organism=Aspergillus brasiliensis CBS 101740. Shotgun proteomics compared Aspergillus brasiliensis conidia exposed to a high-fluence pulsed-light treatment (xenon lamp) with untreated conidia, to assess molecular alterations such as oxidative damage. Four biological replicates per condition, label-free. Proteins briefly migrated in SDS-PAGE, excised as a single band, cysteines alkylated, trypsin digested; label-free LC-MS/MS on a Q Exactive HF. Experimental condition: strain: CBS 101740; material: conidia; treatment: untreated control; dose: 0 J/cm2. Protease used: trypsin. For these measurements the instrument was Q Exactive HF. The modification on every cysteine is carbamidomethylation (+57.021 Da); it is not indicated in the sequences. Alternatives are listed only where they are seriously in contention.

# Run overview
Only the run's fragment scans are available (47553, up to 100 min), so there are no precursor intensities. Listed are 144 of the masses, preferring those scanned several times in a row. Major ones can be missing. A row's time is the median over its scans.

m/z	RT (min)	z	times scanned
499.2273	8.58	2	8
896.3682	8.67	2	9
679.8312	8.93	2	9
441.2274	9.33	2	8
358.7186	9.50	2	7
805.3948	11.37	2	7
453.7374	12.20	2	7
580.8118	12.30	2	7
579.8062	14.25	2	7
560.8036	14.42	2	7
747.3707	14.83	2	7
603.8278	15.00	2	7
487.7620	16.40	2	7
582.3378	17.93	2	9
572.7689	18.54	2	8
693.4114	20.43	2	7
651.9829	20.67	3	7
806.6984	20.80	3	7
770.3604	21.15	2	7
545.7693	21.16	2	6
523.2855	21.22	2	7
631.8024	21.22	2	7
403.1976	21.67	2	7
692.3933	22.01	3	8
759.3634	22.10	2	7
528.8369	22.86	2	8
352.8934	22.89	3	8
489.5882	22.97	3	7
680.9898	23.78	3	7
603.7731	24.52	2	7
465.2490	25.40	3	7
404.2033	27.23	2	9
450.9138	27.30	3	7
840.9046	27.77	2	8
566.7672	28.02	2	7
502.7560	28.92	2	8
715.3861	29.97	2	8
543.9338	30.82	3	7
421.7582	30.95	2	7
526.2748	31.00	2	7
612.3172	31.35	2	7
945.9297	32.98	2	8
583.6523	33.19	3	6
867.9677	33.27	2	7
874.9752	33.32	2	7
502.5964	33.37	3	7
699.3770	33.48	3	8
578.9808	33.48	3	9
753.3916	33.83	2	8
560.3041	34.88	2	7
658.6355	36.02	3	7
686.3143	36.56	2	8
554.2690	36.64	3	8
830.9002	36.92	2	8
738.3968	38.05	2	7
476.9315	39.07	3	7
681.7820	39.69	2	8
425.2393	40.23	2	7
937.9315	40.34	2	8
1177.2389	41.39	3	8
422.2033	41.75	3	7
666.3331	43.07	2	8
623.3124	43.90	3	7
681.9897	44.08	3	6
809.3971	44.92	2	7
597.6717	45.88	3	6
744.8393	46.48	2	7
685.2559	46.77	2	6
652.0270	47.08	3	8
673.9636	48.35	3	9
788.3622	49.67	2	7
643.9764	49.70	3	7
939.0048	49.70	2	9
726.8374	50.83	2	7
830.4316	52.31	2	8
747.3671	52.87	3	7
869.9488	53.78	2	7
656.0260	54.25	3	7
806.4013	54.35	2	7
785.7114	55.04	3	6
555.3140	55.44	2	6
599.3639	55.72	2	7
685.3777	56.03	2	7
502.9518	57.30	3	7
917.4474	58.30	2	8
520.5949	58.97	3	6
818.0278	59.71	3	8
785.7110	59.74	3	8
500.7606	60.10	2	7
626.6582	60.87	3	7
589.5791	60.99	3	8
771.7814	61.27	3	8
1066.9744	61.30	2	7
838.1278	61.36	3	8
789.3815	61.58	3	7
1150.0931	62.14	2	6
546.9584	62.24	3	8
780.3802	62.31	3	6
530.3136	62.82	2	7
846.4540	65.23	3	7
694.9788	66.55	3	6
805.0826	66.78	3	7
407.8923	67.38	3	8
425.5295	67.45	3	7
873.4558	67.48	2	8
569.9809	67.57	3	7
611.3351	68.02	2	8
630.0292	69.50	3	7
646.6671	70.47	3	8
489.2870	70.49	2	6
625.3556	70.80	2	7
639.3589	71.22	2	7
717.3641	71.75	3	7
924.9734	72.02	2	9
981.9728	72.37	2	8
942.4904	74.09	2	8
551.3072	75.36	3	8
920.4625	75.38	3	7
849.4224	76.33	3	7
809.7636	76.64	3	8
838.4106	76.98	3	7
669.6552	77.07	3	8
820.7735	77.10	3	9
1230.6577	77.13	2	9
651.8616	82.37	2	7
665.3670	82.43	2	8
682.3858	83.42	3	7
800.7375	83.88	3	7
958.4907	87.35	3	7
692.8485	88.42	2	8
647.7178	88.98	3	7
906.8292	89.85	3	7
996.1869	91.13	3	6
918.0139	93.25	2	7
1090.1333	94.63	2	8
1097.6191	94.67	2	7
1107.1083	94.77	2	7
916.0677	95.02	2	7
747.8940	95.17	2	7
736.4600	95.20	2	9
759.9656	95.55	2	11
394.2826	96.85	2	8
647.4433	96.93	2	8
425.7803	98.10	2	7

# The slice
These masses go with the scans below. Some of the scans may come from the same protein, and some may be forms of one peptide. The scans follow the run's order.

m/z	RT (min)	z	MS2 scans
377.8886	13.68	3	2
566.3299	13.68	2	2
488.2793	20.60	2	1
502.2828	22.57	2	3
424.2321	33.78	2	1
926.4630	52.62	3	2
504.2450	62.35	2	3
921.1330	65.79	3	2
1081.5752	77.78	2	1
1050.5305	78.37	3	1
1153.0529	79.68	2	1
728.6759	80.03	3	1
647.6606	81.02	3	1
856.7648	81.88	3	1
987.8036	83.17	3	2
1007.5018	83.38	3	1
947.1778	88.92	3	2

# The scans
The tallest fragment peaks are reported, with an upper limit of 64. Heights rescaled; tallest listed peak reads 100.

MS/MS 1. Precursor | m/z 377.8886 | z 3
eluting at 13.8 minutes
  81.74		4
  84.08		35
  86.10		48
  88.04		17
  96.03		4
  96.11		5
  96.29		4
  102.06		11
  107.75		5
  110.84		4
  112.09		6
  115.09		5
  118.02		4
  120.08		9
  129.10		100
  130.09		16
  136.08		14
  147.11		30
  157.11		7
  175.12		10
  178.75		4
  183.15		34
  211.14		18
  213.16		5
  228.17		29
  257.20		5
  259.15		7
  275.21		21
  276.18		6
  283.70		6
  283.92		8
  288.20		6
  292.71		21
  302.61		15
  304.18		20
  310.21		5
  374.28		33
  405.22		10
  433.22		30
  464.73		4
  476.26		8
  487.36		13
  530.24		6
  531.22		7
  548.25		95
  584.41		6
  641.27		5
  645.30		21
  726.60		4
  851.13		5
Peak labels:
y1 +K	147.11
y2 +K	275.21
y3 +V	374.28
y4 +I	487.36
y5 +P	584.41
y5²⁺	292.71
b2 +RF	304.18
b3 +E	433.22
b4 +D	548.25
b5 +P	645.30
y1-H2O	129.10
y1-NH3	130.09
y2-H2O	257.20
b4-H2O	530.24
b4-NH3	531.22
a2	276.18
a3	405.22
internal PI-CO	183.15
internal PI	211.14
internal IV	213.16
internal VK	228.17
internal PIV	310.21
imm K-NH3	84.08
imm L/I	86.10
imm D	88.04
imm E	102.06
imm R-NH3	112.09
imm F	120.08
Proposed peptides:
  RFEDPIVKK	secure, 99%

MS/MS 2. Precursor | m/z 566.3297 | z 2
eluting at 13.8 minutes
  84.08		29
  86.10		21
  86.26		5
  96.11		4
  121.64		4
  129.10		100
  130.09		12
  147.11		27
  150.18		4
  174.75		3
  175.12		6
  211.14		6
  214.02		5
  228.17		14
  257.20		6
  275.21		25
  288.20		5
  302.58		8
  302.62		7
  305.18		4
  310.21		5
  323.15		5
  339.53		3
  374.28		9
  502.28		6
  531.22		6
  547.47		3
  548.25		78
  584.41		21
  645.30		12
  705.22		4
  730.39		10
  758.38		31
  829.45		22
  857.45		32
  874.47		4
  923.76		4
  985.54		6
Same neutral mass as scan 1, at another charge and at about the same time. Recurring here: that scan's b4, b5, y1, y2, y3 and y5.
Peak labels:
y1 +K	147.11
y2 +K	275.21
y3 +V	374.28
y5 +PI	584.41
b4	548.25
b5 +P	645.30
b5²⁺	323.15
b6 +I	758.38
b7 +V	857.45
y1-H2O	129.10
y1-NH3	130.09
y2-H2O	257.20
b4-NH3	531.22
a6	730.39
a7	829.45
internal PI	211.14
internal VK	228.17
internal PIV	310.21
imm K-NH3	84.08
imm L/I	86.10
Proposed peptides:
  RFEDPIVKK	secure, 99%

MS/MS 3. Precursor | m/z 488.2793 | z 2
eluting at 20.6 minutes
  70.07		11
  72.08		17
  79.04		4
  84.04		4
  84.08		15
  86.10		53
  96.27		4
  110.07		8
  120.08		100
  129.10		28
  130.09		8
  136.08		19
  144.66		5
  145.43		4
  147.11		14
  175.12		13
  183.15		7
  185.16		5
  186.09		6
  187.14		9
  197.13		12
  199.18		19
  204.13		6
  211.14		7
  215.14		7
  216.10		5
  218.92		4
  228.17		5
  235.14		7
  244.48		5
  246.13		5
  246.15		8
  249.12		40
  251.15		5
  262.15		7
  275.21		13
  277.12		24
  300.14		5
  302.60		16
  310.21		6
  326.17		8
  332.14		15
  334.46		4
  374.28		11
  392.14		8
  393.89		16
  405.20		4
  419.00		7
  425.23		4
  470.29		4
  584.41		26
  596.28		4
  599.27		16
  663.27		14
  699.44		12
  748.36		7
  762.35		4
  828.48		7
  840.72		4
Relative to scan 1, the neutral mass is about 156.10 Da lighter. Recurring here: scan 1's y1, y2, y3 and y5. Shifted by that mass: that scan's b3 to 277.12 (b2 here), b4 to 392.14 (b3 here).
Peak labels:
y1 +K	147.11
y2 +K	275.21
y3 +V	374.28
y5 +PI	584.41
y6 +D	699.44
y7 +E	828.48
b2 +FE	277.12
b3 +D	392.14
y1-H2O	129.10
y1-NH3	130.09
a2	249.12
internal PI-CO	183.15
internal PI	211.14
internal VK	228.17
internal PIV	310.21
internal DPI	326.17
imm P	70.07
imm V	72.08
imm E-H2O	84.04
imm K-NH3	84.08
imm L/I	86.10
imm F	120.08
Proposed peptides:
  FEDPIVKK	secure, 99%

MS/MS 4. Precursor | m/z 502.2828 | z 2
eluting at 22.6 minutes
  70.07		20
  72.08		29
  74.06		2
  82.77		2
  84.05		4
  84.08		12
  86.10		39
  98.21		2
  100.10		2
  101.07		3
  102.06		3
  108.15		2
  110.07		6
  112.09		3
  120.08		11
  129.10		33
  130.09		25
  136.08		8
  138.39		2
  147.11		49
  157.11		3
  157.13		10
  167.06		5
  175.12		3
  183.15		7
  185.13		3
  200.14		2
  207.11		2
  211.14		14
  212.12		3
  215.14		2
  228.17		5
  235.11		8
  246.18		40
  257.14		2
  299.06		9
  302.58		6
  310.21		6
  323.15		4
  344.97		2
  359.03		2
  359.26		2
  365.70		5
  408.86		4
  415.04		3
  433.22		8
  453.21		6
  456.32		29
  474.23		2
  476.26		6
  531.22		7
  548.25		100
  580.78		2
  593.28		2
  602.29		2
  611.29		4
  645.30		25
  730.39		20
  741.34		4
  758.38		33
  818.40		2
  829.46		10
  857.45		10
Compared with scan 1, this peptide measures about 128.09 Da lighter. The peaks in common include scan 1's b3, b4, b5 and y1. Shifted by that mass: scan 1's y3 to 246.18 (y2 here), y4 to 359.26 (y3 here), y5 to 456.32 (y4 here).
Peak labels:
y1 +K	147.11
y2 +V	246.18
y3 +I	359.26
y4 +P	456.32
b3 +RFE	433.22
b4 +D	548.25
b5 +P	645.30
b5²⁺	323.15
b6 +I	758.38
b7 +V	857.45
y1-H2O	129.10
y1-NH3	130.09
y2-H2O	228.17
b4-NH3	531.22
a6	730.39
a7	829.46
internal PI-CO	183.15
internal PI	211.14
internal PIV	310.21
imm P	70.07
imm V	72.08
imm E-H2O	84.05
imm K-NH3	84.08
imm L/I	86.10
imm E	102.06
imm R-NH3	112.09
imm F	120.08
Proposed peptides:
  RFEDPIVK	secure, 99%

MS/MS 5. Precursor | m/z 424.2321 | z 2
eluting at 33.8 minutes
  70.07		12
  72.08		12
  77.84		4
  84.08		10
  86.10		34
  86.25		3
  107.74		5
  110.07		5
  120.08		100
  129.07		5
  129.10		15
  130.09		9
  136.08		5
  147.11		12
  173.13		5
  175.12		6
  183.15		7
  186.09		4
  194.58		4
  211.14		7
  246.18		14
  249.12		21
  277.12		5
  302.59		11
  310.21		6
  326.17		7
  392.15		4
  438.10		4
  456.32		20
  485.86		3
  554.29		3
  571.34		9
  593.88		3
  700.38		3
Relative to scan 3, this peptide measures about 128.09 Da lighter. Recurring here: scan 3's b2, b3 and y1. Moved by the same mass: that scan's y3 to 246.18 (y2 here), y5 to 456.32 (y4 here), y6 to 571.34 (y5 here), y7 to 700.38 (y6 here).
Peak labels:
y1 +K	147.11
y2 +V	246.18
y4 +PI	456.32
y5 +D	571.34
y6 +E	700.38
b2 +FE	277.12
b3 +D	392.15
y1-H2O	129.10
y1-NH3	130.09
a2	249.12
internal PI-CO	183.15
internal PI	211.14
internal PIV	310.21
internal DPI	326.17
imm P	70.07
imm V	72.08
imm K-NH3	84.08
imm L/I	86.10
imm F	120.08
Proposed peptides:
  FEDPIVK	secure, 99%

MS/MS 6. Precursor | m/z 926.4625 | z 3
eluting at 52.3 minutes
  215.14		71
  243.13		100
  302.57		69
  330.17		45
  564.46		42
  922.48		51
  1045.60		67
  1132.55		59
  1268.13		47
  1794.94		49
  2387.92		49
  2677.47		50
Peak labels:
y9	1045.60
y16²⁺	922.48
y20²⁺	1132.55
y23²⁺ +SAL	1268.13
b2 +IE	243.13
b3 +S	330.17
a2	215.14
Proposed peptides:
  IESALSDAM[Oxidation]AQLEIEDSTPEDLKKK	uncertain, 60%

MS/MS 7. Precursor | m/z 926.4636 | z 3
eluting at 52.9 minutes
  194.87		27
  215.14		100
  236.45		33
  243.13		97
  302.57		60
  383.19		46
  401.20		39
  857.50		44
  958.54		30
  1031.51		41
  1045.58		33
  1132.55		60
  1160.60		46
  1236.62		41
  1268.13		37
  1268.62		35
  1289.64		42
Peak labels:
y7	857.50
y8 +T	958.54
y9 +S	1045.58
y10 +D	1160.60
y11 +E	1289.64
y18²⁺	1031.51
y20²⁺ +SD	1132.55
y23²⁺ +SAL	1268.13
b2 +IE	243.13
b4 +SA	401.20
b4-H2O	383.19
a2	215.14
Proposed peptides:
  IESALSDAM[Oxidation]AQLEIEDSTPEDLKKK	probable, 90%

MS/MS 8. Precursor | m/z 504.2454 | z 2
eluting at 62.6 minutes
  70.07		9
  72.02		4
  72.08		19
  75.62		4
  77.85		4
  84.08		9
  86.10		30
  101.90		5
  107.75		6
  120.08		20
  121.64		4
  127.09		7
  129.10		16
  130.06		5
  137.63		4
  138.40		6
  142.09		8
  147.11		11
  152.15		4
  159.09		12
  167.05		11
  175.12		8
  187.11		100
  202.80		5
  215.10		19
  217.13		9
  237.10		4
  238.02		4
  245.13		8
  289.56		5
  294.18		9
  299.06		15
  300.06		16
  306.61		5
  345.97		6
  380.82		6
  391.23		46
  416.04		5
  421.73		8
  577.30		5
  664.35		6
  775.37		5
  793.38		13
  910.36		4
Peak labels:
y1 +K	147.11
y2 +F	294.18
y3 +P	391.23
y4 +W	577.30
y5 +S	664.35
y6 +E	793.38
b2 +DV	215.10
y1-H2O	129.10
y6-H2O	775.37
a2	187.11
internal PF-CO	217.13
internal PF	245.13
imm P	70.07
imm V	72.08
imm K-NH3	84.08
imm F	120.08
imm W	159.09
Proposed peptides:
  DVESWPFK	secure, 99%

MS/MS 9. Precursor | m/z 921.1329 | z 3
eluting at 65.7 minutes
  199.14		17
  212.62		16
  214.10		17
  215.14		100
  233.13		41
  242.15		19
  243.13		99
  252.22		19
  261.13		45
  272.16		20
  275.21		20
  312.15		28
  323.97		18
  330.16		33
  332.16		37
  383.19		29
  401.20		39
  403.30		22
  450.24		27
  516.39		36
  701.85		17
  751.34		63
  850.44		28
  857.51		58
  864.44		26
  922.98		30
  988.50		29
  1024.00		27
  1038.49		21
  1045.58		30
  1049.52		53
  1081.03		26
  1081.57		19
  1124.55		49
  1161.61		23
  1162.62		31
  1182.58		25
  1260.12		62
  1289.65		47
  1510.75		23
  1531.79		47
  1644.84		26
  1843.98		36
Compared with scan 7, the neutral mass is about 15.99 Da lighter. The peaks in common include scan 7's b2, b4, y7, y9 and y11. Shifted by that mass, divided by the ion's charge: that scan's y20²⁺ to 1124.55, y23²⁺ to 1260.12.
Peak labels:
y2 +KK	275.21
y3 +K	403.30
y4 +L	516.39
y7 +PED	857.51
y9 +ST	1045.58
y11 +ED	1289.65
y13 +EI	1531.79
y14 +L	1644.84
y16 +AQ	1843.98
y19²⁺ +DAM	1081.03
y20²⁺ +S	1124.55
y23²⁺ +SAL	1260.12
b2 +IE	243.13
b3 +S	330.16
b4 +A	401.20
b3-H2O	312.15
b4-H2O	383.19
a2	215.14
internal QL	242.15
internal SAL	272.16
Proposed peptides:
  IESALSDAMAQLEIEDSTPEDLKKK	secure, 99%
Likely interfering peptide: M[Oxidation]LASNFLAQSEALM[Oxidation]VGK, charge 2, m/z 921.46; its peaks: b2 261.13, b3 332.16, y8 850.44, y10 1049.52, y14 1510.75

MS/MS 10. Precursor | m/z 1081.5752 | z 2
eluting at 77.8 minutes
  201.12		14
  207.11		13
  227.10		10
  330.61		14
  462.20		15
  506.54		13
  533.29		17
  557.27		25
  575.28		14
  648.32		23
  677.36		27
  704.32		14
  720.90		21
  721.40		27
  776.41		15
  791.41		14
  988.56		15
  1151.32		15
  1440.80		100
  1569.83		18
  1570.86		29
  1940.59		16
Peak labels:
y5	533.29
y6 +D	648.32
y7 +K	776.41
y9 +VL	988.56
y13	1440.80
y13²⁺	720.90
y14 +E	1569.83
b5-H2O	462.20
b6-H2O	575.28
b7-H2O	704.32
a2	207.11
internal EP	227.10
y13²⁺+i	721.40
Proposed peptides:
  SFSGTLEPVQQVLKDSGLEK	probable, 90%

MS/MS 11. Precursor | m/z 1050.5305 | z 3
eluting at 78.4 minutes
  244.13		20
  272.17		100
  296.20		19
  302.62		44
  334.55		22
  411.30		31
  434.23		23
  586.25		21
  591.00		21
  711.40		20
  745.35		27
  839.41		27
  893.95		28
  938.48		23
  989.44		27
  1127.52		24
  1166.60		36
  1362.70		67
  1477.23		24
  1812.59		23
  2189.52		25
Peak labels:
y4	434.23
y7 +EYL	839.41
y8 +V	938.48
y10 +VE	1166.60
y12 +PV	1362.70
b2 +KD	244.13
b6	745.35
b16²⁺	893.95
Proposed peptides:
  KDVESWPFKVVDQGGNPVVEVEYLGETK isolated at M+1	probable, 85%

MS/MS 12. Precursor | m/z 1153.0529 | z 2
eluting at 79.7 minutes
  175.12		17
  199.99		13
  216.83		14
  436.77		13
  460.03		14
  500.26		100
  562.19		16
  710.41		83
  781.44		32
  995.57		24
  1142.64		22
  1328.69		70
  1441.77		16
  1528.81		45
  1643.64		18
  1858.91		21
Peak labels:
y1 +R	175.12
y4 +PPM	500.26
y6 +PI	710.41
y7 +A	781.44
y9 +TL	995.57
y10 +F	1142.64
y12 +GE	1328.69
y13 +L	1441.77
y14 +S	1528.81
y17 +DNT	1858.91
b5	562.19
Proposed peptides:
  TNCADNTSLGEFTLAPIPPMR	secure, 99%

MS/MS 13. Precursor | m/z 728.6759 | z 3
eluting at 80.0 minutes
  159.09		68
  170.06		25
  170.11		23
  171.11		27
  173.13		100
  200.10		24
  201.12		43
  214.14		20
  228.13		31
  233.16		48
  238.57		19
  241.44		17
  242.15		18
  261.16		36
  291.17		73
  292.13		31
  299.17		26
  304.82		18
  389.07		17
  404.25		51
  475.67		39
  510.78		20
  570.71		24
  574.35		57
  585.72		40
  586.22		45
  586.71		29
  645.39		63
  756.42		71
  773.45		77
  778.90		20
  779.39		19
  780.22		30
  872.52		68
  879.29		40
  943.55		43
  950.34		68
Peak labels:
y3 +SGK	291.17
y4 +L	404.25
y6 +GI	574.35
y7 +A	645.39
y8 +Q	773.45
y9 +V	872.52
y10 +A	943.55
b2 +SI	201.12
b8	879.29
b9 +A	950.34
y8-NH3	756.42
a2	173.13
internal AV	171.11
internal QA	200.10
internal IN	228.13
internal AVA	242.15
internal AYG	292.13
internal AVQ	299.17
Proposed peptides:
  SINPDEAVAYGAAVQAGILSGK, carrying an iron(III) ion in place of three protons (+52.911 Da) at an undetermined site	probable, 90%

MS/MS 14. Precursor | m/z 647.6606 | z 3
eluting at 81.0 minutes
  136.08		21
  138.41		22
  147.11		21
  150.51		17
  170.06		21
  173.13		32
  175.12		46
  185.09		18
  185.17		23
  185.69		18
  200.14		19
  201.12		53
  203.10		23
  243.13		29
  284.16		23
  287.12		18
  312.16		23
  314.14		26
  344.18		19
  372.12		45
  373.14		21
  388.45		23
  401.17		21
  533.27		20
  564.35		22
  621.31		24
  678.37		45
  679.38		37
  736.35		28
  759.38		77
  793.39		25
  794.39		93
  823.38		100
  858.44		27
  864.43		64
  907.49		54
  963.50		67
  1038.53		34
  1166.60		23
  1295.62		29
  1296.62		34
Peak labels:
y1 +K	147.11
y5	564.35
y6 +D	679.38
y7 +D	794.39
y8 +I	907.49
y9 +M	1038.53
y10 +Q	1166.60
y11 +E	1295.62
b2 +LS	201.12
b3-H2O	284.16
a2	173.13
internal TEI	344.18
internal DDAA	373.14
y11+i	1296.62
Proposed peptides:
  LSTTEIEQMIDDAAKFK isolated at M+1	secure, 99%

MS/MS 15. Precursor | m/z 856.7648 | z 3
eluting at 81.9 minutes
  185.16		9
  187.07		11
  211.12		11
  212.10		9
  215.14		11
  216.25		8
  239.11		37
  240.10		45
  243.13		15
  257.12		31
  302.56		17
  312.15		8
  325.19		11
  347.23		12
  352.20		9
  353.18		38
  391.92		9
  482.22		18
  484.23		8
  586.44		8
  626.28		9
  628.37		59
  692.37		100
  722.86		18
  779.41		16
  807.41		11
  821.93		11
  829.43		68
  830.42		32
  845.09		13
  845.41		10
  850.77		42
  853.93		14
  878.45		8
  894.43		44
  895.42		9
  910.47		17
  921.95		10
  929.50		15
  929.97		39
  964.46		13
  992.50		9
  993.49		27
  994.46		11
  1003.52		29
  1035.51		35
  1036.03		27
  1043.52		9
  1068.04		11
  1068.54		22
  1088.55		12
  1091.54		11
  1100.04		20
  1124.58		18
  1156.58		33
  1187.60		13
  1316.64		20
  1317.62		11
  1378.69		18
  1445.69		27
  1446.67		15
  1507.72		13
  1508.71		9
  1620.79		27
Peak labels:
y3 +SLK	347.23
y6 +PTM[Oxidation]	692.37
y7 +D	807.41
y8 +S	894.43
y9 +V	993.49
y15²⁺	853.93
y16²⁺ +I	910.47
y18²⁺ +SY	1035.51
y19²⁺ +E	1100.04
y20²⁺ +L	1156.58
b2 +QQ	257.12
y6-CH4SO	628.37
y8-CH4SO	830.42
y18-CH4SO²⁺	1003.52
y19-NH3²⁺	1091.54
y20-CH4SO²⁺	1124.58
b2-H2O	239.11
b2-NH3	240.10
b3-H2O	352.20
b3-NH3	353.18
b4-NH3	482.22
b7-NH3	845.41
b9-NH3	1088.55
b10-NH3	1187.60
b11-NH3	1316.64
b12-NH3	1445.69
b12-H2O²⁺	722.86
b13-H2O²⁺	779.41
b14-NH3²⁺	829.43
b16-H2O²⁺	929.97
p-H2O³⁺	850.77
internal LE-CO	215.14
internal LE	243.13
Proposed peptides:
  QQLESYISRVEEIVSDPTM[Oxidation]SLK	probable, 90%

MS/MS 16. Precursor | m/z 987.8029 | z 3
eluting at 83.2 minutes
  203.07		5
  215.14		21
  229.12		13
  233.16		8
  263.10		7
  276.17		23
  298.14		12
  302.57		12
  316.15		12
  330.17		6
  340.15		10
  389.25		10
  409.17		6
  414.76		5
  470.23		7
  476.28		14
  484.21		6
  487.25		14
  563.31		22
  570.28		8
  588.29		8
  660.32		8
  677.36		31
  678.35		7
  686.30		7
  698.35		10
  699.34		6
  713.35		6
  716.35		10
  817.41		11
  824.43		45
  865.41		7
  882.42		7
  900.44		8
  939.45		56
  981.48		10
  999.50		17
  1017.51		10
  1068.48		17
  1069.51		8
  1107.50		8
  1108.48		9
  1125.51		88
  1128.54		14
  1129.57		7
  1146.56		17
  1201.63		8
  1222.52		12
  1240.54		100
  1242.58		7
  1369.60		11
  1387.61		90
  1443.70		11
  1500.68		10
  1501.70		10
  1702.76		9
Peak labels:
y2 +TR	276.17
y3 +I	389.25
y4 +S	476.28
y5 +S	563.31
y6 +N	677.36
y7 +F	824.43
y8 +D	939.45
y8²⁺	470.23
y9 +E	1068.48
y10 +G	1125.51
y11 +D	1240.54
y12 +F	1387.61
y13 +L	1500.68
y15 +DS	1702.76
b2 +TL	215.14
b5 +SNA	487.25
b6 +T	588.29
b7 +Q	716.35
b8 +T	817.41
b10 +TV	1017.51
b11 +E	1146.56
y6-NH3	660.32
y10-H2O	1107.50
y10-NH3	1108.48
y11-H2O	1222.52
y12-H2O	1369.60
b6-H2O	570.28
b7-H2O	698.35
b7-NH3	699.34
b9-H2O	900.44
b10-H2O	999.50
b11-H2O	1128.54
b14-H2O	1443.70
internal DS	203.07
internal VE	229.12
internal FD	263.10
internal IDS-H2O	298.14
internal IDS	316.15
Proposed peptides:
  TLSNATQTTVEIDSLFDGEDFNSSITR	secure, 99%

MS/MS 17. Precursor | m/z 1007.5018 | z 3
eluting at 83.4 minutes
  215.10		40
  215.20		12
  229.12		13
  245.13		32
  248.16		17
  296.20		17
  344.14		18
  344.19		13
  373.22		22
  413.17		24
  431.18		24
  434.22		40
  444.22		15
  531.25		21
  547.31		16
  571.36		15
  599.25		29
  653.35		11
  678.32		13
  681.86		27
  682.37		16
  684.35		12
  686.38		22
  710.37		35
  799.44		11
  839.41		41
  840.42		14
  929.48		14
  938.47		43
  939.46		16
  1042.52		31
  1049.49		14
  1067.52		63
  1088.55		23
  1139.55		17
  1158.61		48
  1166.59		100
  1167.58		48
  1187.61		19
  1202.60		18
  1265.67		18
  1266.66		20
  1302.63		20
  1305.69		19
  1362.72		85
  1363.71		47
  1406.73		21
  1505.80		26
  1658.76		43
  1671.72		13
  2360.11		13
Peak labels:
y2 +TK	248.16
y4 +GE	434.22
y5 +L	547.31
y6 +Y	710.37
y7 +E	839.41
y8 +V	938.47
y9 +E	1067.52
y10 +V	1166.59
y11 +V	1265.67
y12 +P	1362.72
y12²⁺	681.86
b2 +DV	215.10
b3 +E	344.14
b4 +S	431.18
b9	1088.55
b10 +V	1187.61
b11 +D	1302.63
b15	1658.76
b4-H2O	413.17
b5-H2O	599.25
internal VE	229.12
internal PF	245.13
internal PVV	296.20
internal PFK	373.22
internal PFKVV	571.36
internal PVVEVE	653.35
internal PFKVVD	686.38
Proposed peptides:
  DVESWPFKVVDQGGNPVVEVEYLGETK	secure, 99%

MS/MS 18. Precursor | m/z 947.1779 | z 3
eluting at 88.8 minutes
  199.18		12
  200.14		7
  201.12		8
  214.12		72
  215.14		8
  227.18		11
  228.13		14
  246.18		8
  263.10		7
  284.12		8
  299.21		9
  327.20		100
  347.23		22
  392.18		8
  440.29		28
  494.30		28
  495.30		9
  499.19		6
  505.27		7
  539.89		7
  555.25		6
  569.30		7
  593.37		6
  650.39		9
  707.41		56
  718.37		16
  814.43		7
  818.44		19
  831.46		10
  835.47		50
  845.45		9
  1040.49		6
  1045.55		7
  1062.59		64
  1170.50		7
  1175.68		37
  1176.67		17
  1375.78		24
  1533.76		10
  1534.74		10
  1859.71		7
Peak labels:
y2 +VK	246.18
y3 +T	347.23
y4 +F	494.30
y5 +V	593.37
y6 +G	650.39
y7 +G	707.41
y8 +Q	835.47
y10 +NI	1062.59
y11 +L	1175.68
y13 +SL	1375.78
b2 +NV	214.12
b3 +L	327.20
b4 +I	440.29
b6 +YD	718.37
b7 +L	831.46
y8-NH3	818.44
y10-NH3	1045.55
b7-NH3	814.43
b15-H2O	1533.76
b15-NH3	1534.74
a3	299.21
internal LI-CO	199.18
internal LN-CO	200.14
internal SL	201.12
internal LI	227.18
internal LN	228.13
internal FD	263.10
internal IYD	392.18
internal LIYD	505.27
Proposed peptides:
  NVLIYDLGGGTFDVSLLNIQGGVFTVK	secure, 99%

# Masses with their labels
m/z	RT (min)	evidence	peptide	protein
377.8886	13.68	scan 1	RFEDPIVKK	Endoplasmic reticulum chaperone BIP (A0A1L9UIM5)
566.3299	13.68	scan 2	RFEDPIVKK	Endoplasmic reticulum chaperone BIP (A0A1L9UIM5)
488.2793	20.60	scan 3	FEDPIVKK	Endoplasmic reticulum chaperone BIP (A0A1L9UIM5)
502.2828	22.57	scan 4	RFEDPIVK	Endoplasmic reticulum chaperone BIP (A0A1L9UIM5)
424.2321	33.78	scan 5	FEDPIVK	Endoplasmic reticulum chaperone BIP (A0A1L9UIM5)
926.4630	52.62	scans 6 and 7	IESALSDAM[Oxidation]AQLEIEDSTPEDLKKK	Endoplasmic reticulum chaperone BIP (A0A1L9UIM5)
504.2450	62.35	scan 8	DVESWPFK	Endoplasmic reticulum chaperone BIP (A0A1L9UIM5)
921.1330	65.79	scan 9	IESALSDAMAQLEIEDSTPEDLKKK	Endoplasmic reticulum chaperone BIP (A0A1L9UIM5)
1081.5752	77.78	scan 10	SFSGTLEPVQQVLKDSGLEK	Endoplasmic reticulum chaperone BIP (A0A1L9UIM5)
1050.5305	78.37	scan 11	KDVESWPFKVVDQGGNPVVEVEYLGETK isolated at M+1	Endoplasmic reticulum chaperone BIP (A0A1L9UIM5)
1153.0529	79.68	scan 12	TNCADNTSLGEFTLAPIPPMR	Endoplasmic reticulum chaperone BIP (A0A1L9UIM5)
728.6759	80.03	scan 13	SINPDEAVAYGAAVQAGILSGK + an iron(III) ion in place of three protons (+52.911 Da) (site open)	Endoplasmic reticulum chaperone BIP (A0A1L9UIM5)
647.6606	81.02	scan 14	LSTTEIEQMIDDAAKFK isolated at M+1	Endoplasmic reticulum chaperone BIP (A0A1L9UIM5)
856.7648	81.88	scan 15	QQLESYISRVEEIVSDPTM[Oxidation]SLK	Endoplasmic reticulum chaperone BIP (A0A1L9UIM5)
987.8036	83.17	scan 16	TLSNATQTTVEIDSLFDGEDFNSSITR	Endoplasmic reticulum chaperone BIP (A0A1L9UIM5)
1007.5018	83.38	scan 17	DVESWPFKVVDQGGNPVVEVEYLGETK	Endoplasmic reticulum chaperone BIP (A0A1L9UIM5)
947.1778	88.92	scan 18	NVLIYDLGGGTFDVSLLNIQGGVFTVK	Endoplasmic reticulum chaperone BIP (A0A1L9UIM5)

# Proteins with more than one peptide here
- Scans 1, 2, 3, 4, 5, 7, 8, 9, 10, 11, 12, 13, 14, 15, 16, 17 and 18: 15 peptides of Endoplasmic reticulum chaperone BIP (ASPBRDRAFT_42852, A0A1L9UIM5). These scans cover residues 80-115, 198-224, 277-303, 313-332, 366-387, 453-473, 515-531, 545-566 and 575-599 of its 614 residues. Scan 6 may belong here too.